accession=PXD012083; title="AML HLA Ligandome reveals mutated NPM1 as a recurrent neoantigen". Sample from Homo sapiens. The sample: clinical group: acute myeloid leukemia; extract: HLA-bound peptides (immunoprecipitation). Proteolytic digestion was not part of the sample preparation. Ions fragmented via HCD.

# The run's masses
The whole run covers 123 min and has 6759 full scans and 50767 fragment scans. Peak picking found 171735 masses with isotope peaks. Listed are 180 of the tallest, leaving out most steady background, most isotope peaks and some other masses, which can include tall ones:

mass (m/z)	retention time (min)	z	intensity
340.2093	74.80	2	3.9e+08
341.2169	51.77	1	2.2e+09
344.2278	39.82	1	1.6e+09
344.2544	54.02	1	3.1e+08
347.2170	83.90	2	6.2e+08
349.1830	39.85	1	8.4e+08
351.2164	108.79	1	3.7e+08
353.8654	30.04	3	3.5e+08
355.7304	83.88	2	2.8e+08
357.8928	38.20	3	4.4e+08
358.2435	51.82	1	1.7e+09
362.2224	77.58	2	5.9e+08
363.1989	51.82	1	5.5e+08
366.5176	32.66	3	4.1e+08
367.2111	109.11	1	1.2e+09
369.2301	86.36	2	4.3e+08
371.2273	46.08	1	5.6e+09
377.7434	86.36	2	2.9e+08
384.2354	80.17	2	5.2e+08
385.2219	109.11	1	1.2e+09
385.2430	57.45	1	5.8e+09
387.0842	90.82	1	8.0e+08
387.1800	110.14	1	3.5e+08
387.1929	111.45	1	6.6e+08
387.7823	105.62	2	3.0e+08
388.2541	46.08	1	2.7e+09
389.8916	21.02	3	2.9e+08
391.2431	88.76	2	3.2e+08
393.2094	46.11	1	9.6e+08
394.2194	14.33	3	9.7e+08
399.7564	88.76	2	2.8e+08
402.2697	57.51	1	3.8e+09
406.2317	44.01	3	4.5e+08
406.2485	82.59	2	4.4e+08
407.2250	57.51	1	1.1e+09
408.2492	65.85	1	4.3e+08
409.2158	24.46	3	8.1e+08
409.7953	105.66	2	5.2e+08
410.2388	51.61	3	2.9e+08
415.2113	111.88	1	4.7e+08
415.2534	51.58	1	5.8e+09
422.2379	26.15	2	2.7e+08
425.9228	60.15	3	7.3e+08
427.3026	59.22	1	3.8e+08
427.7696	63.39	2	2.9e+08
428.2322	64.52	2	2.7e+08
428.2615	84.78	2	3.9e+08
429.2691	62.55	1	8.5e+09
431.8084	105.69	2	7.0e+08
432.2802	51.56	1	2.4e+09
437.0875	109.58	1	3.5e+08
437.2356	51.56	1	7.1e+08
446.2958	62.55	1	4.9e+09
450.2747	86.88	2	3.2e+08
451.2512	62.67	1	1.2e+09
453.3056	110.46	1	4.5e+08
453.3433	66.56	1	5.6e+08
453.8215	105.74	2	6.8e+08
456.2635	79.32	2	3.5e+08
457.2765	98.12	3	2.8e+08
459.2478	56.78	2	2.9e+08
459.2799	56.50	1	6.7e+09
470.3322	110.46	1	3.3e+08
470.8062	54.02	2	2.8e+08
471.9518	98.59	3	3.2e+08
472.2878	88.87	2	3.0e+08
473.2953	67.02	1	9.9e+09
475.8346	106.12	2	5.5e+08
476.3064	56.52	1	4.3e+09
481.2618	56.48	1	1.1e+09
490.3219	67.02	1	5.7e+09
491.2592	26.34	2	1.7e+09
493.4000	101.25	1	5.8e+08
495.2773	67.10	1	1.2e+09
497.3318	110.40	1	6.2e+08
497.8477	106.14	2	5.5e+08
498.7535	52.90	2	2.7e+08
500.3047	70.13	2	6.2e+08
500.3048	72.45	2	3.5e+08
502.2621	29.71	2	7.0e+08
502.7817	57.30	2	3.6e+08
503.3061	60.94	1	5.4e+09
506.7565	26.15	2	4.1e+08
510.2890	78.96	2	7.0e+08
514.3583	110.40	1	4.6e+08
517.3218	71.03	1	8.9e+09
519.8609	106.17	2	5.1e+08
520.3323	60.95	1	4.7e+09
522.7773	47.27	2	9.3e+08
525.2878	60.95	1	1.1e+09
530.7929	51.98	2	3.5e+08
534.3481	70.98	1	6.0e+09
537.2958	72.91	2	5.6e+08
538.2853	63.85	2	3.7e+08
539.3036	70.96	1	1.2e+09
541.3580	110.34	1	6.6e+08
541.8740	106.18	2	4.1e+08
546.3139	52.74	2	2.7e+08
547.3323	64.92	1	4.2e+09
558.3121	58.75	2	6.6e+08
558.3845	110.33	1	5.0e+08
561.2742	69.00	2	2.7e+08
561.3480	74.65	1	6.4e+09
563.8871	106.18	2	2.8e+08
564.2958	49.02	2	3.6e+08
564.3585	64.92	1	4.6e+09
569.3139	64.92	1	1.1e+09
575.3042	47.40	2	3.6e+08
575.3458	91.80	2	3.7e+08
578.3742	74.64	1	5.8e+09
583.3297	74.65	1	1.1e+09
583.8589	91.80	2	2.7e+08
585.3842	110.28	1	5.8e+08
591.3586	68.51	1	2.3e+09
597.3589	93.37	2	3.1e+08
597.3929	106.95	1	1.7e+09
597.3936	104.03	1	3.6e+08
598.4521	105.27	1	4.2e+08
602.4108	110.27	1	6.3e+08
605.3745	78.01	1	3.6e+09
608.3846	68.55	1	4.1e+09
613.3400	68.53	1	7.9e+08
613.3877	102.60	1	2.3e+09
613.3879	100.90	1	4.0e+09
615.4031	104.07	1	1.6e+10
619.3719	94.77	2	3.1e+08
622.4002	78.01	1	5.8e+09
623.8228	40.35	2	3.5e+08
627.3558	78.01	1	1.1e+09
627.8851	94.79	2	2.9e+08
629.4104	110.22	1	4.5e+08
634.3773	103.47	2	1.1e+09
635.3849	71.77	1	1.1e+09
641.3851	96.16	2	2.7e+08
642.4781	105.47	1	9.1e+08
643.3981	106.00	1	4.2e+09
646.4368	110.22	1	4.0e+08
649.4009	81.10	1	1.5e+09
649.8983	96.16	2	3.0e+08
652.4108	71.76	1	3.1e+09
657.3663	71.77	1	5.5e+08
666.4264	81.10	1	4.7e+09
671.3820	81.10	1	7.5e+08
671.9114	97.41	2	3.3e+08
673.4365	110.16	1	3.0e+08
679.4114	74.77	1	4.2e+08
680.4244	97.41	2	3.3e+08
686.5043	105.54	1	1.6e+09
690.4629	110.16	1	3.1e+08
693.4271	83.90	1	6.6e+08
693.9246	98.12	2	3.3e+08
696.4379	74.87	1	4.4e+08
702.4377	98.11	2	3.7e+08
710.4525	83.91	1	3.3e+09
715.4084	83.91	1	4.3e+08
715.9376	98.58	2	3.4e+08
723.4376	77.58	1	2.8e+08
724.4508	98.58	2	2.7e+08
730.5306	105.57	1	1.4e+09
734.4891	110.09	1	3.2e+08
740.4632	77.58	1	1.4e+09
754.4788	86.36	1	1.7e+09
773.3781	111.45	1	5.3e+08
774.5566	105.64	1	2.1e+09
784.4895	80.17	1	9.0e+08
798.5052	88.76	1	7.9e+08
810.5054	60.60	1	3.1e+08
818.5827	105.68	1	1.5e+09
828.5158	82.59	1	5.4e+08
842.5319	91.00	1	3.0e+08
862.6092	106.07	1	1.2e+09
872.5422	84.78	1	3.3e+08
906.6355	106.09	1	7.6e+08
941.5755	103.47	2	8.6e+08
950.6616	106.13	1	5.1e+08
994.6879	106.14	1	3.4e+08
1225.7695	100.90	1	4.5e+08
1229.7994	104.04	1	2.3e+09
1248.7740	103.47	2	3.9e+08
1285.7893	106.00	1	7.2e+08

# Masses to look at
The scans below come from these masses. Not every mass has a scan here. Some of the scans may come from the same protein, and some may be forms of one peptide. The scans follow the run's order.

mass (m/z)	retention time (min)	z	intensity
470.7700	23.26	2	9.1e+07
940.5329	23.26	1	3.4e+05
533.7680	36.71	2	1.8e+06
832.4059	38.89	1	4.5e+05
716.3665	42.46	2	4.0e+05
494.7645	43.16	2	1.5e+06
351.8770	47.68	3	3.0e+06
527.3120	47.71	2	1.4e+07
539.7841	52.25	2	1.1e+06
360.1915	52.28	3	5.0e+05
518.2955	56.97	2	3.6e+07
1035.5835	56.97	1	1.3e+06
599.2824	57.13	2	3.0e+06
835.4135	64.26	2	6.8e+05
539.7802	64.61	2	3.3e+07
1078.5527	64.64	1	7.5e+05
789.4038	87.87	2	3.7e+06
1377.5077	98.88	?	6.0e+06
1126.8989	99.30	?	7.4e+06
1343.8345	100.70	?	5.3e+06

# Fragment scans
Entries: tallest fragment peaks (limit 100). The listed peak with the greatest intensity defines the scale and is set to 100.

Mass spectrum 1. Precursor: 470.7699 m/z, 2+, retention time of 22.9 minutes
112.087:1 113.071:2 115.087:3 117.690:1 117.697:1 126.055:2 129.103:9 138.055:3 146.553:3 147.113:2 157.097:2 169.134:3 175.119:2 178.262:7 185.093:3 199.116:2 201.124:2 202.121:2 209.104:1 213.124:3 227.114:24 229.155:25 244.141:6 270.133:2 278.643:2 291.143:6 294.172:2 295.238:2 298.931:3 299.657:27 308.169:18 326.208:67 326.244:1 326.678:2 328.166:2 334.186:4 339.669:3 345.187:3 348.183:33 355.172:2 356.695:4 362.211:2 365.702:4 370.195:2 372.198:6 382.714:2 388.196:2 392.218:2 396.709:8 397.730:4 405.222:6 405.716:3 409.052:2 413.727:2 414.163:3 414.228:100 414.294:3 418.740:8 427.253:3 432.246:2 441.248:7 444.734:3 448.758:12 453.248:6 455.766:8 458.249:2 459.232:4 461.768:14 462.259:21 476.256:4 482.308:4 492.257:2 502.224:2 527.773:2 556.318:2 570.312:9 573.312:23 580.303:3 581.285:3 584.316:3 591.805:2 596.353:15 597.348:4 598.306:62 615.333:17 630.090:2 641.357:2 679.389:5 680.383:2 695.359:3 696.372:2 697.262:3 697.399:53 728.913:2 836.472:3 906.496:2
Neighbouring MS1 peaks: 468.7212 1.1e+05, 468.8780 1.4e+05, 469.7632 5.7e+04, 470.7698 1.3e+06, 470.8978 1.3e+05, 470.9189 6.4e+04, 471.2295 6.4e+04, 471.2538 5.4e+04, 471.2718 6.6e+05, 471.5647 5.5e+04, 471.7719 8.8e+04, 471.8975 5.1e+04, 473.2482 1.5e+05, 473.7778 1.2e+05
Candidate: SRTNRPPL
Confidence: confident
Runners-up: none
Source protein: Large ribosomal subunit protein eL18 (RPL18, Q07020)
Peak annotations: 229.155 -> y2, 326.208 -> y3, 482.308 -> y4, 596.353 -> y5, 697.399 -> y6, 427.253 -> y7^2, 244.141 -> b2, 345.187 -> b3, 459.232 -> b4, 615.333 -> b5, 308.169 -> b5^2, 356.695 -> b6^2, 405.222 -> b7^2, 679.389 -> y6-18, 836.472 -> y7-17, 418.740 -> y7-17^2, 227.114 -> b2-17, 328.166 -> b3-17, 598.306 -> b5-17, 299.657 -> b5-17^2, 695.359 -> b6-17, 348.183 -> b6-17^2, 396.709 -> b7-17^2, 461.768 -> parent-18^2, 462.259 -> parent-17^2, 372.198 -> internal RTN, 112.087 -> immonium R-17

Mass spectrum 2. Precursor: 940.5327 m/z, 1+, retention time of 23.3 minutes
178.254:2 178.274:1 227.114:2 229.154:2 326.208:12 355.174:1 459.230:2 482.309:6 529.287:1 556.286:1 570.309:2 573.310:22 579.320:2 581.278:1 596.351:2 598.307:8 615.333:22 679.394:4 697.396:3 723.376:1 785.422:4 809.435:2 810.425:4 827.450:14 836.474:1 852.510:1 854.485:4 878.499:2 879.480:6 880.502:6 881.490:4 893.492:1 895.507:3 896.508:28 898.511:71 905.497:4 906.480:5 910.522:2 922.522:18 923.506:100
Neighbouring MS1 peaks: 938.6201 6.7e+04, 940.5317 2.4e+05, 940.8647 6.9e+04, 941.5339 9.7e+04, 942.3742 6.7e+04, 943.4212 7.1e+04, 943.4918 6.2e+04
Same neutral mass as scan 1, at another charge and at about the same time. Recurring here: scan 1's b4, b5, y2, y3, y4, y5 and y6.
Candidate: SRTNRPPL
Confidence: confident
Runners-up: none
Source protein: Large ribosomal subunit protein eL18 (RPL18, Q07020)
Peak annotations: 229.154 -> y2, 326.208 -> y3, 482.309 -> y4, 596.351 -> y5, 697.396 -> y6, 459.230 -> b4, 615.333 -> b5, 809.435 -> b7, 579.320 -> y5-17, 679.394 -> y6-18, 836.474 -> y7-17, 598.307 -> b5-17, 922.522 -> parent-18, 923.506 -> parent-17

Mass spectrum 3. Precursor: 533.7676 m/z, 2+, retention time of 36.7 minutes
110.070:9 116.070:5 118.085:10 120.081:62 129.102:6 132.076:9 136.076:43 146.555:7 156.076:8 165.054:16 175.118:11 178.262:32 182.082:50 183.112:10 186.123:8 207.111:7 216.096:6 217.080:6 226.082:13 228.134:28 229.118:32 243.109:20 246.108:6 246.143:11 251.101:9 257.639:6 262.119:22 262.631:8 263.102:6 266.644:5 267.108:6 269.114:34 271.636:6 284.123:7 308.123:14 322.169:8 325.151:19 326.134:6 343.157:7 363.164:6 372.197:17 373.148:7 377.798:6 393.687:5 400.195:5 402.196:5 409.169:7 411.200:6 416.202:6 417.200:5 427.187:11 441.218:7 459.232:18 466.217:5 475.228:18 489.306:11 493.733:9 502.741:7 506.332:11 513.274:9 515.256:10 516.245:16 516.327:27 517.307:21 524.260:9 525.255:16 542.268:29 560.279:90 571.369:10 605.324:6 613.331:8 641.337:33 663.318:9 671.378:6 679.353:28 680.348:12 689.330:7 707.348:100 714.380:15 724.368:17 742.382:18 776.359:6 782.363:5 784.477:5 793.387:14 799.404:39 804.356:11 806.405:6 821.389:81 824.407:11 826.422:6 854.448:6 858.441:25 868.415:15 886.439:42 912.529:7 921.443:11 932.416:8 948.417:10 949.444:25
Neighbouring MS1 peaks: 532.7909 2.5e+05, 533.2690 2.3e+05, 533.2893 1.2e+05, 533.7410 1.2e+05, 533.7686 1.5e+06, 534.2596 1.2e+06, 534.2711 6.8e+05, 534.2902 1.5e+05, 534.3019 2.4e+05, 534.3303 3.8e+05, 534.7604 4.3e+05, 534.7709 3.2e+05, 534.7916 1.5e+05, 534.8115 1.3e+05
Candidate: RTNSTFNQV
Confidence: confident
Runners-up: none
Source protein: Large ribosomal subunit protein eL18 (RPL18, Q07020)
Peak annotations: 118.085 -> y1, 246.143 -> y2, 372.197 -> b3, 459.232 -> b4, 560.279 -> b5, 707.348 -> b6, 821.389 -> b7, 411.200 -> b7^2, 949.444 -> b8, 475.228 -> b8^2, 228.134 -> y2-18, 229.118 -> y2-17, 343.157 -> y3-17, 441.218 -> b4-18, 542.268 -> b5-18, 271.636 -> b5-18^2, 689.330 -> b6-18, 804.356 -> b7-17, 402.196 -> b7-18^2, 932.416 -> b8-17, 466.217 -> b8-18^2, 679.353 -> a6, 525.255 -> parent-17^2, 363.164 -> internal TFN, 120.081 -> immonium F
Apparently also in the isolation window: NERLQTGSY/2 at m/z 534.26, with 182.082 -> y1, 269.114 -> y2, 326.134 -> y3, 400.195 -> b3, 513.274 -> b4, 641.337 -> b5, 742.382 -> b6, 799.404 -> b7, 886.439 -> b8

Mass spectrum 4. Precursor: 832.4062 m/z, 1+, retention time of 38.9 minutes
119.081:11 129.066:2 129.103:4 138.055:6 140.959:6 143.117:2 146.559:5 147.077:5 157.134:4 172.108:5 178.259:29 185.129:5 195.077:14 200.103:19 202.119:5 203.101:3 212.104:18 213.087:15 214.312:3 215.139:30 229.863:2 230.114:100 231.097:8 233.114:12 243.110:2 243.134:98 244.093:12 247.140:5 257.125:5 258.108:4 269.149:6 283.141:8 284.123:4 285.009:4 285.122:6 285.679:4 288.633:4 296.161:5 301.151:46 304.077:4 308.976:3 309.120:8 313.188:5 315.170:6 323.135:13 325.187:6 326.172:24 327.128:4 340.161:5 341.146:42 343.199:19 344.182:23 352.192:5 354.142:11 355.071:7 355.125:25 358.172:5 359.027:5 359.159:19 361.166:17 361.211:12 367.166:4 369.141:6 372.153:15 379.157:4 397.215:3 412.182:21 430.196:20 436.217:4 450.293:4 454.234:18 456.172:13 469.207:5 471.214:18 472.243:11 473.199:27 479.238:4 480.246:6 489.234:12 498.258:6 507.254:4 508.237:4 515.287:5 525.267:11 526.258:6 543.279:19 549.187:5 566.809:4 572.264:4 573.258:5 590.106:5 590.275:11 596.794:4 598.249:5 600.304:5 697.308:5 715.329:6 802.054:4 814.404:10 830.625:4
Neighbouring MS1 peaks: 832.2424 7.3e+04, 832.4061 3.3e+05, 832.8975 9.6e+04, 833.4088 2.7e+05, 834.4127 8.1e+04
Candidate: IETQAGDV
Confidence: probable
Runners-up: none
Source protein: ATP synthase F(1) complex subunit alpha, mitochondrial (ATP5F1A, P25705)
Peak annotations: 233.114 -> y2, 361.166 -> y4, 489.234 -> y5, 590.275 -> y6, 243.134 -> b2, 344.182 -> b3, 472.243 -> b4, 543.279 -> b5, 600.304 -> b6, 715.329 -> b7, 471.214 -> y5-18, 572.264 -> y6-18, 573.258 -> y6-17, 454.234 -> b4-18, 525.267 -> b5-18, 526.258 -> b5-17, 697.308 -> b7-18, 215.139 -> a2, 515.287 -> a5, 814.404 -> parent-18, 244.093 -> internal AGD, 257.125 -> internal QAG, 283.141 -> internal TQA-18, 301.151 -> internal TQA, 341.146 -> internal ETQ-18, 358.172 -> internal TQAG, 359.159 -> internal ETQ, 372.153 -> internal QAGD, 430.196 -> internal ETQA

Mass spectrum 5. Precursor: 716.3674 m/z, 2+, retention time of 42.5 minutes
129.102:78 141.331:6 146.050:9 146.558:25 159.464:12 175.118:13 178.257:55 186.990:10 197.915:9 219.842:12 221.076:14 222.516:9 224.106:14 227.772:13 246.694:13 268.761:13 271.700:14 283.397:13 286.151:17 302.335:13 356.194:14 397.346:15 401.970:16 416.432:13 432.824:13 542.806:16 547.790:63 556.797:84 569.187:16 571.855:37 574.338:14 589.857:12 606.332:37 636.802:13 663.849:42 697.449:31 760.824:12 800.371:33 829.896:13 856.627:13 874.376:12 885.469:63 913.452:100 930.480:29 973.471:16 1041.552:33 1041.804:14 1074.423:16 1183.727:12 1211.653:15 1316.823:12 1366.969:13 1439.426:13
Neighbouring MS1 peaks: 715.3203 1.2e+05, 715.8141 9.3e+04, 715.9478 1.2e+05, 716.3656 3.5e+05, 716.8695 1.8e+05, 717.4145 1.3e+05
Candidate: REPMQTGIKAVDS
Confidence: confident
Runners-up: none
Source protein: ATP synthase F(1) complex subunit alpha, mitochondrial (ATP5F1A, P25705)
Peak annotations: 221.076 -> y2, 286.151 -> b2, 800.371 -> b7, 913.452 -> b8, 1041.552 -> b9, 556.797 -> b10^2, 1211.653 -> b11, 606.332 -> b11^2, 663.849 -> b12^2, 547.790 -> b10-18^2

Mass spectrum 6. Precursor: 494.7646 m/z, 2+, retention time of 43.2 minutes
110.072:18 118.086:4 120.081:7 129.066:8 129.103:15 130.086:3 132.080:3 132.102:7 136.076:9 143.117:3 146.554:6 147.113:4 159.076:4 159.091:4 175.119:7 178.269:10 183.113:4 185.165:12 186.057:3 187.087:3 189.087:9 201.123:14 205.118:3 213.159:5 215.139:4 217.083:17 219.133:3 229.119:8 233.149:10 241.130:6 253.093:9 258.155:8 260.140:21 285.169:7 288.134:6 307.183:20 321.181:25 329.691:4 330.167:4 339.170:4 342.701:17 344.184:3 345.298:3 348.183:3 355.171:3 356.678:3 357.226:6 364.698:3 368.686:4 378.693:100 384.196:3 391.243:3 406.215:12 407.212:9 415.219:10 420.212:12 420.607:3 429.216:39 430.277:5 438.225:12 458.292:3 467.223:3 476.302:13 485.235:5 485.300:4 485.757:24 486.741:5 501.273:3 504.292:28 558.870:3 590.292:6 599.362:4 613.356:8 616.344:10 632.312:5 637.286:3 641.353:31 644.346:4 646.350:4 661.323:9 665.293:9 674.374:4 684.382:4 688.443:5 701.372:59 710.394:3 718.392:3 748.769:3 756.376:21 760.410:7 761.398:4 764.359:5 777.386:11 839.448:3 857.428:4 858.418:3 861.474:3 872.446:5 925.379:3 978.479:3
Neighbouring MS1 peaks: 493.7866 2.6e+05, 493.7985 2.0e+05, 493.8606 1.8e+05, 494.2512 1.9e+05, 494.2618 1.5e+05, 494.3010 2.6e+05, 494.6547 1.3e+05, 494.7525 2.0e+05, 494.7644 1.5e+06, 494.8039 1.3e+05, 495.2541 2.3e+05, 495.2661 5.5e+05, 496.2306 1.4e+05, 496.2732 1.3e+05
Candidate: TRVFHDTL
Confidence: confident
Runners-up: none
Source protein: Protein-glucosylgalactosylhydroxylysine glucosidase (PGGHG, Q32M88)
Peak annotations: 132.102 -> y1, 233.149 -> y2, 348.183 -> y3, 485.235 -> y4, 632.312 -> y5, 258.155 -> b2, 357.226 -> b3, 504.292 -> b4, 641.353 -> b5, 321.181 -> b5^2, 756.376 -> b6, 378.693 -> b6^2, 857.428 -> b7, 429.216 -> b7^2, 215.139 -> y2-18, 330.167 -> y3-18, 467.223 -> y4-18, 241.130 -> b2-17, 420.212 -> b7-18^2, 613.356 -> a5, 485.757 -> parent-18^2, 189.087 -> internal DT-28, 217.083 -> internal DT, 253.093 -> internal HD, 110.072 -> immonium H, 120.081 -> immonium F

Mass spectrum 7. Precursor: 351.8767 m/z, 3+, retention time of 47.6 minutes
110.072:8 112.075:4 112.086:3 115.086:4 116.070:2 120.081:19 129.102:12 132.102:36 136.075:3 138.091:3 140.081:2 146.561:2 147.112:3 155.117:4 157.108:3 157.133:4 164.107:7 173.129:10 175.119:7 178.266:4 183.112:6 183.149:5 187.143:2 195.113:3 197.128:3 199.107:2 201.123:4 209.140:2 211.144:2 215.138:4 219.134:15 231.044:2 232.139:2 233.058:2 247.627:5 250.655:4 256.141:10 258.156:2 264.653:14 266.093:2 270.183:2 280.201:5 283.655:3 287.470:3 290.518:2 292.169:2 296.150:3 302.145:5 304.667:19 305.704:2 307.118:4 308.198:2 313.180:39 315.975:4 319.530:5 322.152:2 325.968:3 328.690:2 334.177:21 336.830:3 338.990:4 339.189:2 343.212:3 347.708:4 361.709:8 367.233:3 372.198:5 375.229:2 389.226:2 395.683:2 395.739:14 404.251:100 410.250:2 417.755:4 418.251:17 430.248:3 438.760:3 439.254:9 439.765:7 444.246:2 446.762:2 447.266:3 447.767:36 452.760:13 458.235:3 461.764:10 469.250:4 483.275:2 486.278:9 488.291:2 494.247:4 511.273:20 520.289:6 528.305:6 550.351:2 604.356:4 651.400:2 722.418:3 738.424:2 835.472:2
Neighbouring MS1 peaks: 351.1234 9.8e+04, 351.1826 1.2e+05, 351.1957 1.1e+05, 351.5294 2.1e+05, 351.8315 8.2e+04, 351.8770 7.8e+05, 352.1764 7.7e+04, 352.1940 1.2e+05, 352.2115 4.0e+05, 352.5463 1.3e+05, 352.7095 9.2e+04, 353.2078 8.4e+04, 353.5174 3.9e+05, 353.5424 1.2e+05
Candidate: RTNRPPLSL
Confidence: confident
Runners-up: none
Source protein: Large ribosomal subunit protein eL18 (RPL18, Q07020)
Peak annotations: 132.102 -> y1, 219.134 -> y2, 258.156 -> b2, 372.198 -> b3, 528.305 -> b4, 264.653 -> b4^2, 313.180 -> b5^2, 722.418 -> b6, 361.709 -> b6^2, 418.251 -> b7^2, 461.764 -> b8^2, 201.123 -> y2-18, 511.273 -> b4-17, 256.141 -> b4-17^2, 304.667 -> b5-17^2, 452.760 -> b8-18^2, 308.198 -> internal PPL, 469.250 -> internal TNRP, 112.086 -> immonium R-17

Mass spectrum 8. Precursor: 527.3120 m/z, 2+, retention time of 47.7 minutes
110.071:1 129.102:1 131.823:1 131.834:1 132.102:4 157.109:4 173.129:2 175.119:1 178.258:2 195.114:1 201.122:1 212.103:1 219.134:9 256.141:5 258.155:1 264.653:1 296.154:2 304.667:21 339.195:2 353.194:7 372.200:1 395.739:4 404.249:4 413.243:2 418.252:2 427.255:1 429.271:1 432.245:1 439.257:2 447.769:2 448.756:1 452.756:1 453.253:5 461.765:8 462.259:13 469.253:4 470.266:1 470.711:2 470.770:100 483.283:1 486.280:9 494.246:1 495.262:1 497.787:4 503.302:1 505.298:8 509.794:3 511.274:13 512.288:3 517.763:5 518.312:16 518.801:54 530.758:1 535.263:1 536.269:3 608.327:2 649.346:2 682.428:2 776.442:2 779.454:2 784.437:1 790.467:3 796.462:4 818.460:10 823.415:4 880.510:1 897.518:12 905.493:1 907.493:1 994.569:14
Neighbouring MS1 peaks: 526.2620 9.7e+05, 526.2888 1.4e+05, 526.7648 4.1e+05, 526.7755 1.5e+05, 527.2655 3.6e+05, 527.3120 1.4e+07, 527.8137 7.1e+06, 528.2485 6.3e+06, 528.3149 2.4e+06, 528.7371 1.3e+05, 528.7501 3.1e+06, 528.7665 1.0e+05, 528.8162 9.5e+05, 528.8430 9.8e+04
The same neutral mass as scan 7, at another charge and at about the same time. The peaks in common include that scan's b2, b3, b4^2, b7^2, b8^2, y1 and y2.
Candidate: RTNRPPLSL
Confidence: confident
Runners-up: none
Source protein: Large ribosomal subunit protein eL18 (RPL18, Q07020)
Peak annotations: 132.102 -> y1, 219.134 -> y2, 429.271 -> y4, 682.428 -> y6, 796.462 -> y7, 897.518 -> y8, 258.155 -> b2, 372.200 -> b3, 264.653 -> b4^2, 418.252 -> b7^2, 461.765 -> b8^2, 201.122 -> y2-18, 779.454 -> y7-17, 511.274 -> b4-17, 256.141 -> b4-17^2, 608.327 -> b5-17, 304.667 -> b5-17^2, 353.194 -> b6-17^2, 818.460 -> b7-17, 905.493 -> b8-17, 452.756 -> b8-18^2, 453.253 -> b8-17^2, 518.312 -> parent-18^2, 518.801 -> parent-17^2, 195.114 -> internal PP, 469.253 -> internal TNRP

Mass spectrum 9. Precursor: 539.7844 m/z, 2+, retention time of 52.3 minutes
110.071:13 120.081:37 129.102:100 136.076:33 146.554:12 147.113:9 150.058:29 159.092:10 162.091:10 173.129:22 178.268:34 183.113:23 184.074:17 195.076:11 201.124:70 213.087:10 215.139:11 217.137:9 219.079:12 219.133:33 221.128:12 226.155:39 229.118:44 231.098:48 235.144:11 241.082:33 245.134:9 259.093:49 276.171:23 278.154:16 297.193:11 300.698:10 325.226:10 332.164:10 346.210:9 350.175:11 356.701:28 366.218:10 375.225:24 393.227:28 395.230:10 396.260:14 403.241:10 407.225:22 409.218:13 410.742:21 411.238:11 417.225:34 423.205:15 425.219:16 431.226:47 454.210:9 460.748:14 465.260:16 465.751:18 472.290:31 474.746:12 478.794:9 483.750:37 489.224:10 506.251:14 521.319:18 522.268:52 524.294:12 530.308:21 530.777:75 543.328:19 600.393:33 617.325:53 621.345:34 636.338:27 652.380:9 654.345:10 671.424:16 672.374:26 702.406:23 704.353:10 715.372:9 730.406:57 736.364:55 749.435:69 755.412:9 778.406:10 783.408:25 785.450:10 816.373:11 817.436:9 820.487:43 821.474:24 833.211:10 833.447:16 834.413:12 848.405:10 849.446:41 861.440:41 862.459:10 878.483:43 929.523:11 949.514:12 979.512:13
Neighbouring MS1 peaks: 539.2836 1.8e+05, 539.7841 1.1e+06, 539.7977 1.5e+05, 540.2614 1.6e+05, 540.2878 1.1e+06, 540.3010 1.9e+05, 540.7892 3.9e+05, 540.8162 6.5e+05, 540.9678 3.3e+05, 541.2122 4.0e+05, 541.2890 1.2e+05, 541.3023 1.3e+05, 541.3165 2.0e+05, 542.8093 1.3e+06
Candidate: EEAPKVFKM
Confidence: confident
Runners-up: none
Source protein: Complex I assembly factor TMEM126B, mitochondrial (TMEM126B, Q8IUX1)
Peak annotations: 150.058 -> y1, 278.154 -> y2, 425.219 -> y3, 524.294 -> y4, 652.380 -> y5, 749.435 -> y6, 375.225 -> y6^2, 820.487 -> y7, 410.742 -> y7^2, 949.514 -> y8, 259.093 -> b2, 654.345 -> b6, 929.523 -> b8, 465.260 -> b8^2, 241.082 -> b2-18, 636.338 -> b6-18, 783.408 -> b7-18, 231.098 -> a2, 530.777 -> parent-18^2, 297.193 -> internal APK, 325.226 -> internal PKV, 396.260 -> internal APKV, 472.290 -> internal PKVF, 600.393 -> internal PKVFK, 120.081 -> immonium F

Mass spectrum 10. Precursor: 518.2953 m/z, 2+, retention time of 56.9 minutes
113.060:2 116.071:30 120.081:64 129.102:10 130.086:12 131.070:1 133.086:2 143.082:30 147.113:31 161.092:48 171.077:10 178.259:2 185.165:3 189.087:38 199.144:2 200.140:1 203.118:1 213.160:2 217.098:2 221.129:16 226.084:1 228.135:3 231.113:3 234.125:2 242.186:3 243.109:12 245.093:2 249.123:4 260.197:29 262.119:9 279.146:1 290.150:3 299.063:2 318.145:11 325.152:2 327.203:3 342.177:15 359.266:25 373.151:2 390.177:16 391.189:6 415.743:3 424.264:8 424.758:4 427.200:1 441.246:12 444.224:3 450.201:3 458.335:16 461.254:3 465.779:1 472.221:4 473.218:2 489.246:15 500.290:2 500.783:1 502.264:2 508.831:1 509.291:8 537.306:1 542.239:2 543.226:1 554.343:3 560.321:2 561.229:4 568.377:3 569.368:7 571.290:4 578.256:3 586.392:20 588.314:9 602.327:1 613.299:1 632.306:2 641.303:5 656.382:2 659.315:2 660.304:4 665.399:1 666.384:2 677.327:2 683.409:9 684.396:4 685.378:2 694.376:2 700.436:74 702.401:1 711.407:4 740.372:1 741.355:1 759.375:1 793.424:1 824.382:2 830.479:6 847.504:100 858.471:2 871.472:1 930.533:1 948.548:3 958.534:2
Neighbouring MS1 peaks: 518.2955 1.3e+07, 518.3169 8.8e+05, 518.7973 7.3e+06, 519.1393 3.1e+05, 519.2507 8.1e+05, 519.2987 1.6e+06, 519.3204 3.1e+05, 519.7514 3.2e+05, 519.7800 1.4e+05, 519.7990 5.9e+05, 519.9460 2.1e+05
Candidate: STFNQVVLK
Confidence: confident
Runners-up: none
Source protein: Large ribosomal subunit protein eL18 (RPL18, Q07020)
Peak annotations: 147.113 -> y1, 260.197 -> y2, 359.266 -> y3, 458.335 -> y4, 586.392 -> y5, 700.436 -> y6, 847.504 -> y7, 948.548 -> y8, 189.087 -> b2, 450.201 -> b4, 578.256 -> b5, 677.327 -> b6, 129.102 -> y1-18, 130.086 -> y1-17, 242.186 -> y2-18, 569.368 -> y5-17, 683.409 -> y6-17, 830.479 -> y7-17, 415.743 -> y7-17^2, 930.533 -> y8-18, 465.779 -> y8-18^2, 171.077 -> b2-18, 318.145 -> b3-18, 561.229 -> b5-17, 659.315 -> b6-18, 660.304 -> b6-17, 759.375 -> b7-17, 871.472 -> b8-18, 161.092 -> a2, 509.291 -> parent-18^2, 185.165 -> internal VL-28, 199.144 -> internal VV, 200.140 -> internal QV-28, 213.160 -> internal VL, 221.129 -> internal TF-28, 228.135 -> internal QV, 231.113 -> internal TF-18, 234.125 -> internal FN-28, 243.109 -> internal NQ, 249.123 -> internal TF, 262.119 -> internal FN, 327.203 -> internal QVV, 342.177 -> internal NQV, 390.177 -> internal FNQ, 441.246 -> internal NQVV, 489.246 -> internal FNQV, 120.081 -> immonium F

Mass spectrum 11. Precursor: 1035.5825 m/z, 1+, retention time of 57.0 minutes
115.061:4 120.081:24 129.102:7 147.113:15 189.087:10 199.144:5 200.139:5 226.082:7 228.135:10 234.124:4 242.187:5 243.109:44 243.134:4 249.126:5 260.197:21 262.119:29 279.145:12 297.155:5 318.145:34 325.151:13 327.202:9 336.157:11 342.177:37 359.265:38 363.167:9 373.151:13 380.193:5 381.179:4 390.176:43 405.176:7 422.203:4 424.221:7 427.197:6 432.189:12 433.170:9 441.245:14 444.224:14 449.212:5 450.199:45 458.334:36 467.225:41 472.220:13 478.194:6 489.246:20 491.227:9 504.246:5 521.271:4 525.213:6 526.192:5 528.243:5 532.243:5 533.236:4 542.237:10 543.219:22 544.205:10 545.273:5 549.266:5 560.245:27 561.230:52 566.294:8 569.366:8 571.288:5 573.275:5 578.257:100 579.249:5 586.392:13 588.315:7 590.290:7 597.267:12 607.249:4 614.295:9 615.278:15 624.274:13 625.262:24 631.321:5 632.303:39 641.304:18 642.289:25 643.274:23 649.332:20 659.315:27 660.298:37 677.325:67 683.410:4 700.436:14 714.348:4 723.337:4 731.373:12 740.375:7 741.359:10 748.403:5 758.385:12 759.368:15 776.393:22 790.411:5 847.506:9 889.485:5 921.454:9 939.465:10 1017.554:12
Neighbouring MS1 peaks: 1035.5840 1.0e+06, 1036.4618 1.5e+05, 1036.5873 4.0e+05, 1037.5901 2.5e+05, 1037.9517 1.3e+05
The same neutral mass as scan 10, in a different charge state and at about the same time. Shared peaks include that scan's b6, y1, y2, y3, y4, y5, y6 and y7.
Candidate: STFNQVVLK
Confidence: confident
Runners-up: none
Source protein: Large ribosomal subunit protein eL18 (RPL18, Q07020)
Peak annotations: 147.113 -> y1, 260.197 -> y2, 359.265 -> y3, 458.334 -> y4, 586.392 -> y5, 700.436 -> y6, 847.506 -> y7, 189.087 -> b2, 336.157 -> b3, 450.199 -> b4, 578.257 -> b5, 677.325 -> b6, 776.393 -> b7, 889.485 -> b8, 129.102 -> y1-18, 242.187 -> y2-18, 569.366 -> y5-17, 683.410 -> y6-17, 432.189 -> b4-18, 433.170 -> b4-17, 560.245 -> b5-18, 561.230 -> b5-17, 659.315 -> b6-18, 660.298 -> b6-17, 758.385 -> b7-18, 759.368 -> b7-17, 422.203 -> a4, 649.332 -> a6, 748.403 -> a7, 199.144 -> internal VV, 200.139 -> internal QV-28, 228.135 -> internal QV, 234.124 -> internal FN-28, 243.109 -> internal NQ, 249.126 -> internal TF, 262.119 -> internal FN, 327.202 -> internal QVV, 342.177 -> internal NQV, 363.167 -> internal TFN, 390.176 -> internal FNQ, 441.245 -> internal NQVV, 489.246 -> internal FNQV, 491.227 -> internal TFNQ, 120.081 -> immonium F

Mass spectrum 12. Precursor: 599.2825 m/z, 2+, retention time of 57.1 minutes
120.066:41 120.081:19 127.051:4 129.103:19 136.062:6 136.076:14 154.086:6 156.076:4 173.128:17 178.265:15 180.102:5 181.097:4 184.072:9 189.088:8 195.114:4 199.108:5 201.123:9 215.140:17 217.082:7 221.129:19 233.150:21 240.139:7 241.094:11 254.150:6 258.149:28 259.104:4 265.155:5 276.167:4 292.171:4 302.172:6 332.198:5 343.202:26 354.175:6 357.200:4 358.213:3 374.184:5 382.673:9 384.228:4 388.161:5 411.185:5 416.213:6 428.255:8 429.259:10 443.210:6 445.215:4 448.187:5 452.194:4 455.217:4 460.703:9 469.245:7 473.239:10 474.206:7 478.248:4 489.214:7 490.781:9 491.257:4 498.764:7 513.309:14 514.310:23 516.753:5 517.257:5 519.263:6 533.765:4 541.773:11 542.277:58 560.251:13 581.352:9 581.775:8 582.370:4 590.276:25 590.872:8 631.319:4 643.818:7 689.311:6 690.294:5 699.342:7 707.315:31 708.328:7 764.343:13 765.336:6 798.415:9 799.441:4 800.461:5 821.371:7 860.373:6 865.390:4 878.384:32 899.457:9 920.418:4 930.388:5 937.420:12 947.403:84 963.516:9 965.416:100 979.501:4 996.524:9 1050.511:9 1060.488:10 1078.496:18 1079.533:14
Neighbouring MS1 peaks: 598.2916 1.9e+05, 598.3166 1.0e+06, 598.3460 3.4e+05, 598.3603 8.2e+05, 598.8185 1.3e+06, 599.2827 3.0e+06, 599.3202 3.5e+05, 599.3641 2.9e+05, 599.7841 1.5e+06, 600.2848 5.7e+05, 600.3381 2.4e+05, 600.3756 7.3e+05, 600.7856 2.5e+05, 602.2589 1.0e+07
Candidate: KMNDAFGGGSLT
Confidence: confident
Runners-up: none
Source protein: ATP synthase F(1) complex subunit alpha, mitochondrial (ATP5F1A, P25705)
Peak annotations: 120.066 -> y1, 233.150 -> y2, 374.184 -> b3, 489.214 -> b4, 560.251 -> b5, 707.315 -> b6, 764.343 -> b7, 382.673 -> b7^2, 411.185 -> b8^2, 878.384 -> b9, 965.416 -> b10, 1078.496 -> b11, 215.140 -> y2-18, 302.172 -> y3-18, 416.213 -> y5-18, 473.239 -> y6-18, 920.418 -> y10-18, 689.311 -> b6-18, 690.294 -> b6-17, 860.373 -> b9-18, 947.403 -> b10-18, 474.206 -> b10-18^2, 1060.488 -> b11-18, 937.420 -> a10, 1050.511 -> a11, 590.276 -> parent-18^2, 173.128 -> internal SL-28, 201.123 -> internal SL, 259.104 -> internal GGGS, 120.081 -> immonium F

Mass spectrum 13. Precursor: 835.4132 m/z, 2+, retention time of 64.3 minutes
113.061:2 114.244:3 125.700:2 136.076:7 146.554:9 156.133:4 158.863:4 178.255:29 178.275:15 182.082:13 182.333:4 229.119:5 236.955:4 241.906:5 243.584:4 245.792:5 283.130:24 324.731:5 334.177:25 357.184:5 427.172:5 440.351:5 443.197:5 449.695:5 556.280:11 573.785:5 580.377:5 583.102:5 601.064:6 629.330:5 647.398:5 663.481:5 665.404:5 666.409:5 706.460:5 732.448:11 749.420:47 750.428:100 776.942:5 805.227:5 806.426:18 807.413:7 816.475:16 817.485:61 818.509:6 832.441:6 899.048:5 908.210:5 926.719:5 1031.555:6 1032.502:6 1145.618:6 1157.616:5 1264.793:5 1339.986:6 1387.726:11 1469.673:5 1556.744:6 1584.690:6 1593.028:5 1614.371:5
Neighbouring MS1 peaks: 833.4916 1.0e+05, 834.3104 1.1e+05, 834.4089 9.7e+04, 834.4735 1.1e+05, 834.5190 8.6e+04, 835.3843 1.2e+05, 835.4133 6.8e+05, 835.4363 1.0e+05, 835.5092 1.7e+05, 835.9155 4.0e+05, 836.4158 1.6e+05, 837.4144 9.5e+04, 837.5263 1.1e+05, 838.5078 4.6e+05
Candidate: IDQQAIHPELNGATY
Confidence: confident
Runners-up: none
Source protein: C-terminal-binding protein 2 (CTBP2, P56545)
Peak annotations: 182.082 -> y1, 283.130 -> y2, 1556.744 -> y14, 229.119 -> b2, 357.184 -> b3, 556.280 -> b5, 806.426 -> b7, 1032.502 -> b9, 1145.618 -> b10, 1387.726 -> b13, 136.076 -> immonium Y

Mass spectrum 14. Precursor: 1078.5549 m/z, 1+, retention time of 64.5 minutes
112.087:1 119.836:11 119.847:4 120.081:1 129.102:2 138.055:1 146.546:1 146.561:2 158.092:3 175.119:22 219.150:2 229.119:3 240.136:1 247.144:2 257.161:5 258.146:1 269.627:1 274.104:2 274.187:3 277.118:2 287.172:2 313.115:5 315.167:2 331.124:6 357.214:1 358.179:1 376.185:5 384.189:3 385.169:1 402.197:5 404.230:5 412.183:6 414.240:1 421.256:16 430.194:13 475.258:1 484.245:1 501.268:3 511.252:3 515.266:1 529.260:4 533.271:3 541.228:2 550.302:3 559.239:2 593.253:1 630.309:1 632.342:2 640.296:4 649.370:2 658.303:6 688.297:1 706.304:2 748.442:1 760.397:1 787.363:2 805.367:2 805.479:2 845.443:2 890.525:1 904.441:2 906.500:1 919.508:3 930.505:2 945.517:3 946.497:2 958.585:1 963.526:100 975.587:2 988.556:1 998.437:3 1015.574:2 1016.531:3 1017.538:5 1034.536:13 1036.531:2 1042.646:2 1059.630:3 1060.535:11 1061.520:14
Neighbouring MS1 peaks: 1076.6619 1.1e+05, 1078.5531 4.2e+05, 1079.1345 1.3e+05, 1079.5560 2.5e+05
Candidate: DGTGVVEFVR
Confidence: confident
Runners-up: none
Source protein: Serine/arginine-rich splicing factor 1 (SRSF1, Q07955)
Peak annotations: 175.119 -> y1, 274.187 -> y2, 421.256 -> y3, 550.302 -> y4, 649.370 -> y5, 748.442 -> y6, 906.500 -> y8, 963.526 -> y9, 274.104 -> b3, 331.124 -> b4, 430.194 -> b5, 529.260 -> b6, 658.303 -> b7, 805.367 -> b8, 904.441 -> b9, 632.342 -> y5-17, 945.517 -> y9-18, 946.497 -> y9-17, 412.183 -> b5-18, 511.252 -> b6-18, 640.296 -> b7-18, 787.363 -> b8-18, 402.197 -> a5, 501.268 -> a6, 630.309 -> a7, 1060.535 -> parent-18, 1061.520 -> parent-17, 219.150 -> internal FV-28, 229.119 -> internal VE, 240.136 -> internal TGV-18, 247.144 -> internal FV, 258.146 -> internal TGV, 277.118 -> internal EF, 315.167 -> internal GTGV, 357.214 -> internal TGVV, 358.179 -> internal VEF-18, 376.185 -> internal VEF, 475.258 -> internal VVEF, 112.087 -> immonium R-17, 120.081 -> immonium F

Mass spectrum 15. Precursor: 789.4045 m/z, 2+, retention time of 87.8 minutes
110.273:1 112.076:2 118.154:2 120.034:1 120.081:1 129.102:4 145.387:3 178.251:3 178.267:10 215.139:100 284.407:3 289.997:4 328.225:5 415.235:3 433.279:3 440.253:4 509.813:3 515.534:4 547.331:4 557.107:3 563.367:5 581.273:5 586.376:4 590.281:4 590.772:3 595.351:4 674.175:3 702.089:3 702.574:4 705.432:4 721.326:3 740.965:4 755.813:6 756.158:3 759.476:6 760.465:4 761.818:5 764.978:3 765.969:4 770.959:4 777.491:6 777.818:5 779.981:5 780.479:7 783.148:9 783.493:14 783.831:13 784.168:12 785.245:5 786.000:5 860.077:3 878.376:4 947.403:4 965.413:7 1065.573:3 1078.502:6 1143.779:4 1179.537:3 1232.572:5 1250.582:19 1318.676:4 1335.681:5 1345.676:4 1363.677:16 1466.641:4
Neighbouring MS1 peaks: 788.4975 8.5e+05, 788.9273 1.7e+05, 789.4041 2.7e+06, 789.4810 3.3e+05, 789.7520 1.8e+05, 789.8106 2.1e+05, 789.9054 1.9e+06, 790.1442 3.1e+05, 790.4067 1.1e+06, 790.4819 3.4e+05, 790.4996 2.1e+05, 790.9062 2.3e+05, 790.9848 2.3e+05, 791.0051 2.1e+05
Against scan 12, the neutral mass is about 380.24 Da heavier. Shared peaks include that scan's b9, b10 and b11.
Candidate: KMNDAFGGGSLTALPV
Confidence: probable
Runners-up: none
Source protein: ATP synthase F(1) complex subunit alpha, mitochondrial (ATP5F1A, P25705)
Peak annotations: 215.139 -> y2, 328.225 -> y3, 1318.676 -> y14, 878.376 -> b9, 965.413 -> b10, 1078.502 -> b11, 1179.537 -> b12, 590.281 -> b12^2, 1250.582 -> b13, 1363.677 -> b14, 947.403 -> b10-18, 581.273 -> b12-18^2, 1232.572 -> b13-18, 1345.676 -> b14-18, 1335.681 -> a14, 120.081 -> immonium F

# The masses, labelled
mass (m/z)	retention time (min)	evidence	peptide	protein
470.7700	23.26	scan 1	SRTNRPPL	RPL18
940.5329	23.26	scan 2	SRTNRPPL	RPL18
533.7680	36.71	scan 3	RTNSTFNQV	RPL18
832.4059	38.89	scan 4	IETQAGDV	ATP5F1A
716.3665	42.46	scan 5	REPMQTGIKAVDS	ATP5F1A
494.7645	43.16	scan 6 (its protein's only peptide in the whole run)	TRVFHDTL	PGGHG (rests on one peptide)
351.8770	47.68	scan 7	RTNRPPLSL	RPL18
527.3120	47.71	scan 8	RTNRPPLSL	RPL18
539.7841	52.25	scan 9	EEAPKVFKM	TMEM126B
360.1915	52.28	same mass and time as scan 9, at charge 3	EEAPKVFKM	TMEM126B
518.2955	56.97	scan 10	STFNQVVLK	RPL18
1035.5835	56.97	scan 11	STFNQVVLK	RPL18
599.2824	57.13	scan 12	KMNDAFGGGSLT	ATP5F1A
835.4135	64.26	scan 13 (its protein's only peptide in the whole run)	IDQQAIHPELNGATY	CTBP2 (rests on one peptide)
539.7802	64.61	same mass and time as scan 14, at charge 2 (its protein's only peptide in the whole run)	DGTGVVEFVR	SRSF1 (rests on one peptide)
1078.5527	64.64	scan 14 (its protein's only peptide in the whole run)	DGTGVVEFVR	SRSF1 (rests on one peptide)
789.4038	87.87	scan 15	KMNDAFGGGSLTALPV	ATP5F1A
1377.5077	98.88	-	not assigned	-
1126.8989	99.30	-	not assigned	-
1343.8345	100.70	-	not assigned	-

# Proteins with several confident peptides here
- Scans 1, 2, 3, 7, 8, 10 and 11: 4 peptides of Large ribosomal subunit protein eL18 (RPL18, Q07020). These scans cover residues 38-49 and 54-63 of its 188 residues.
- Scans 4, 5, 12 and 15: 4 peptides of ATP synthase F(1) complex subunit alpha, mitochondrial (ATP5F1A, P25705). These scans cover residues 186-198 and 354-377 of its 553 residues.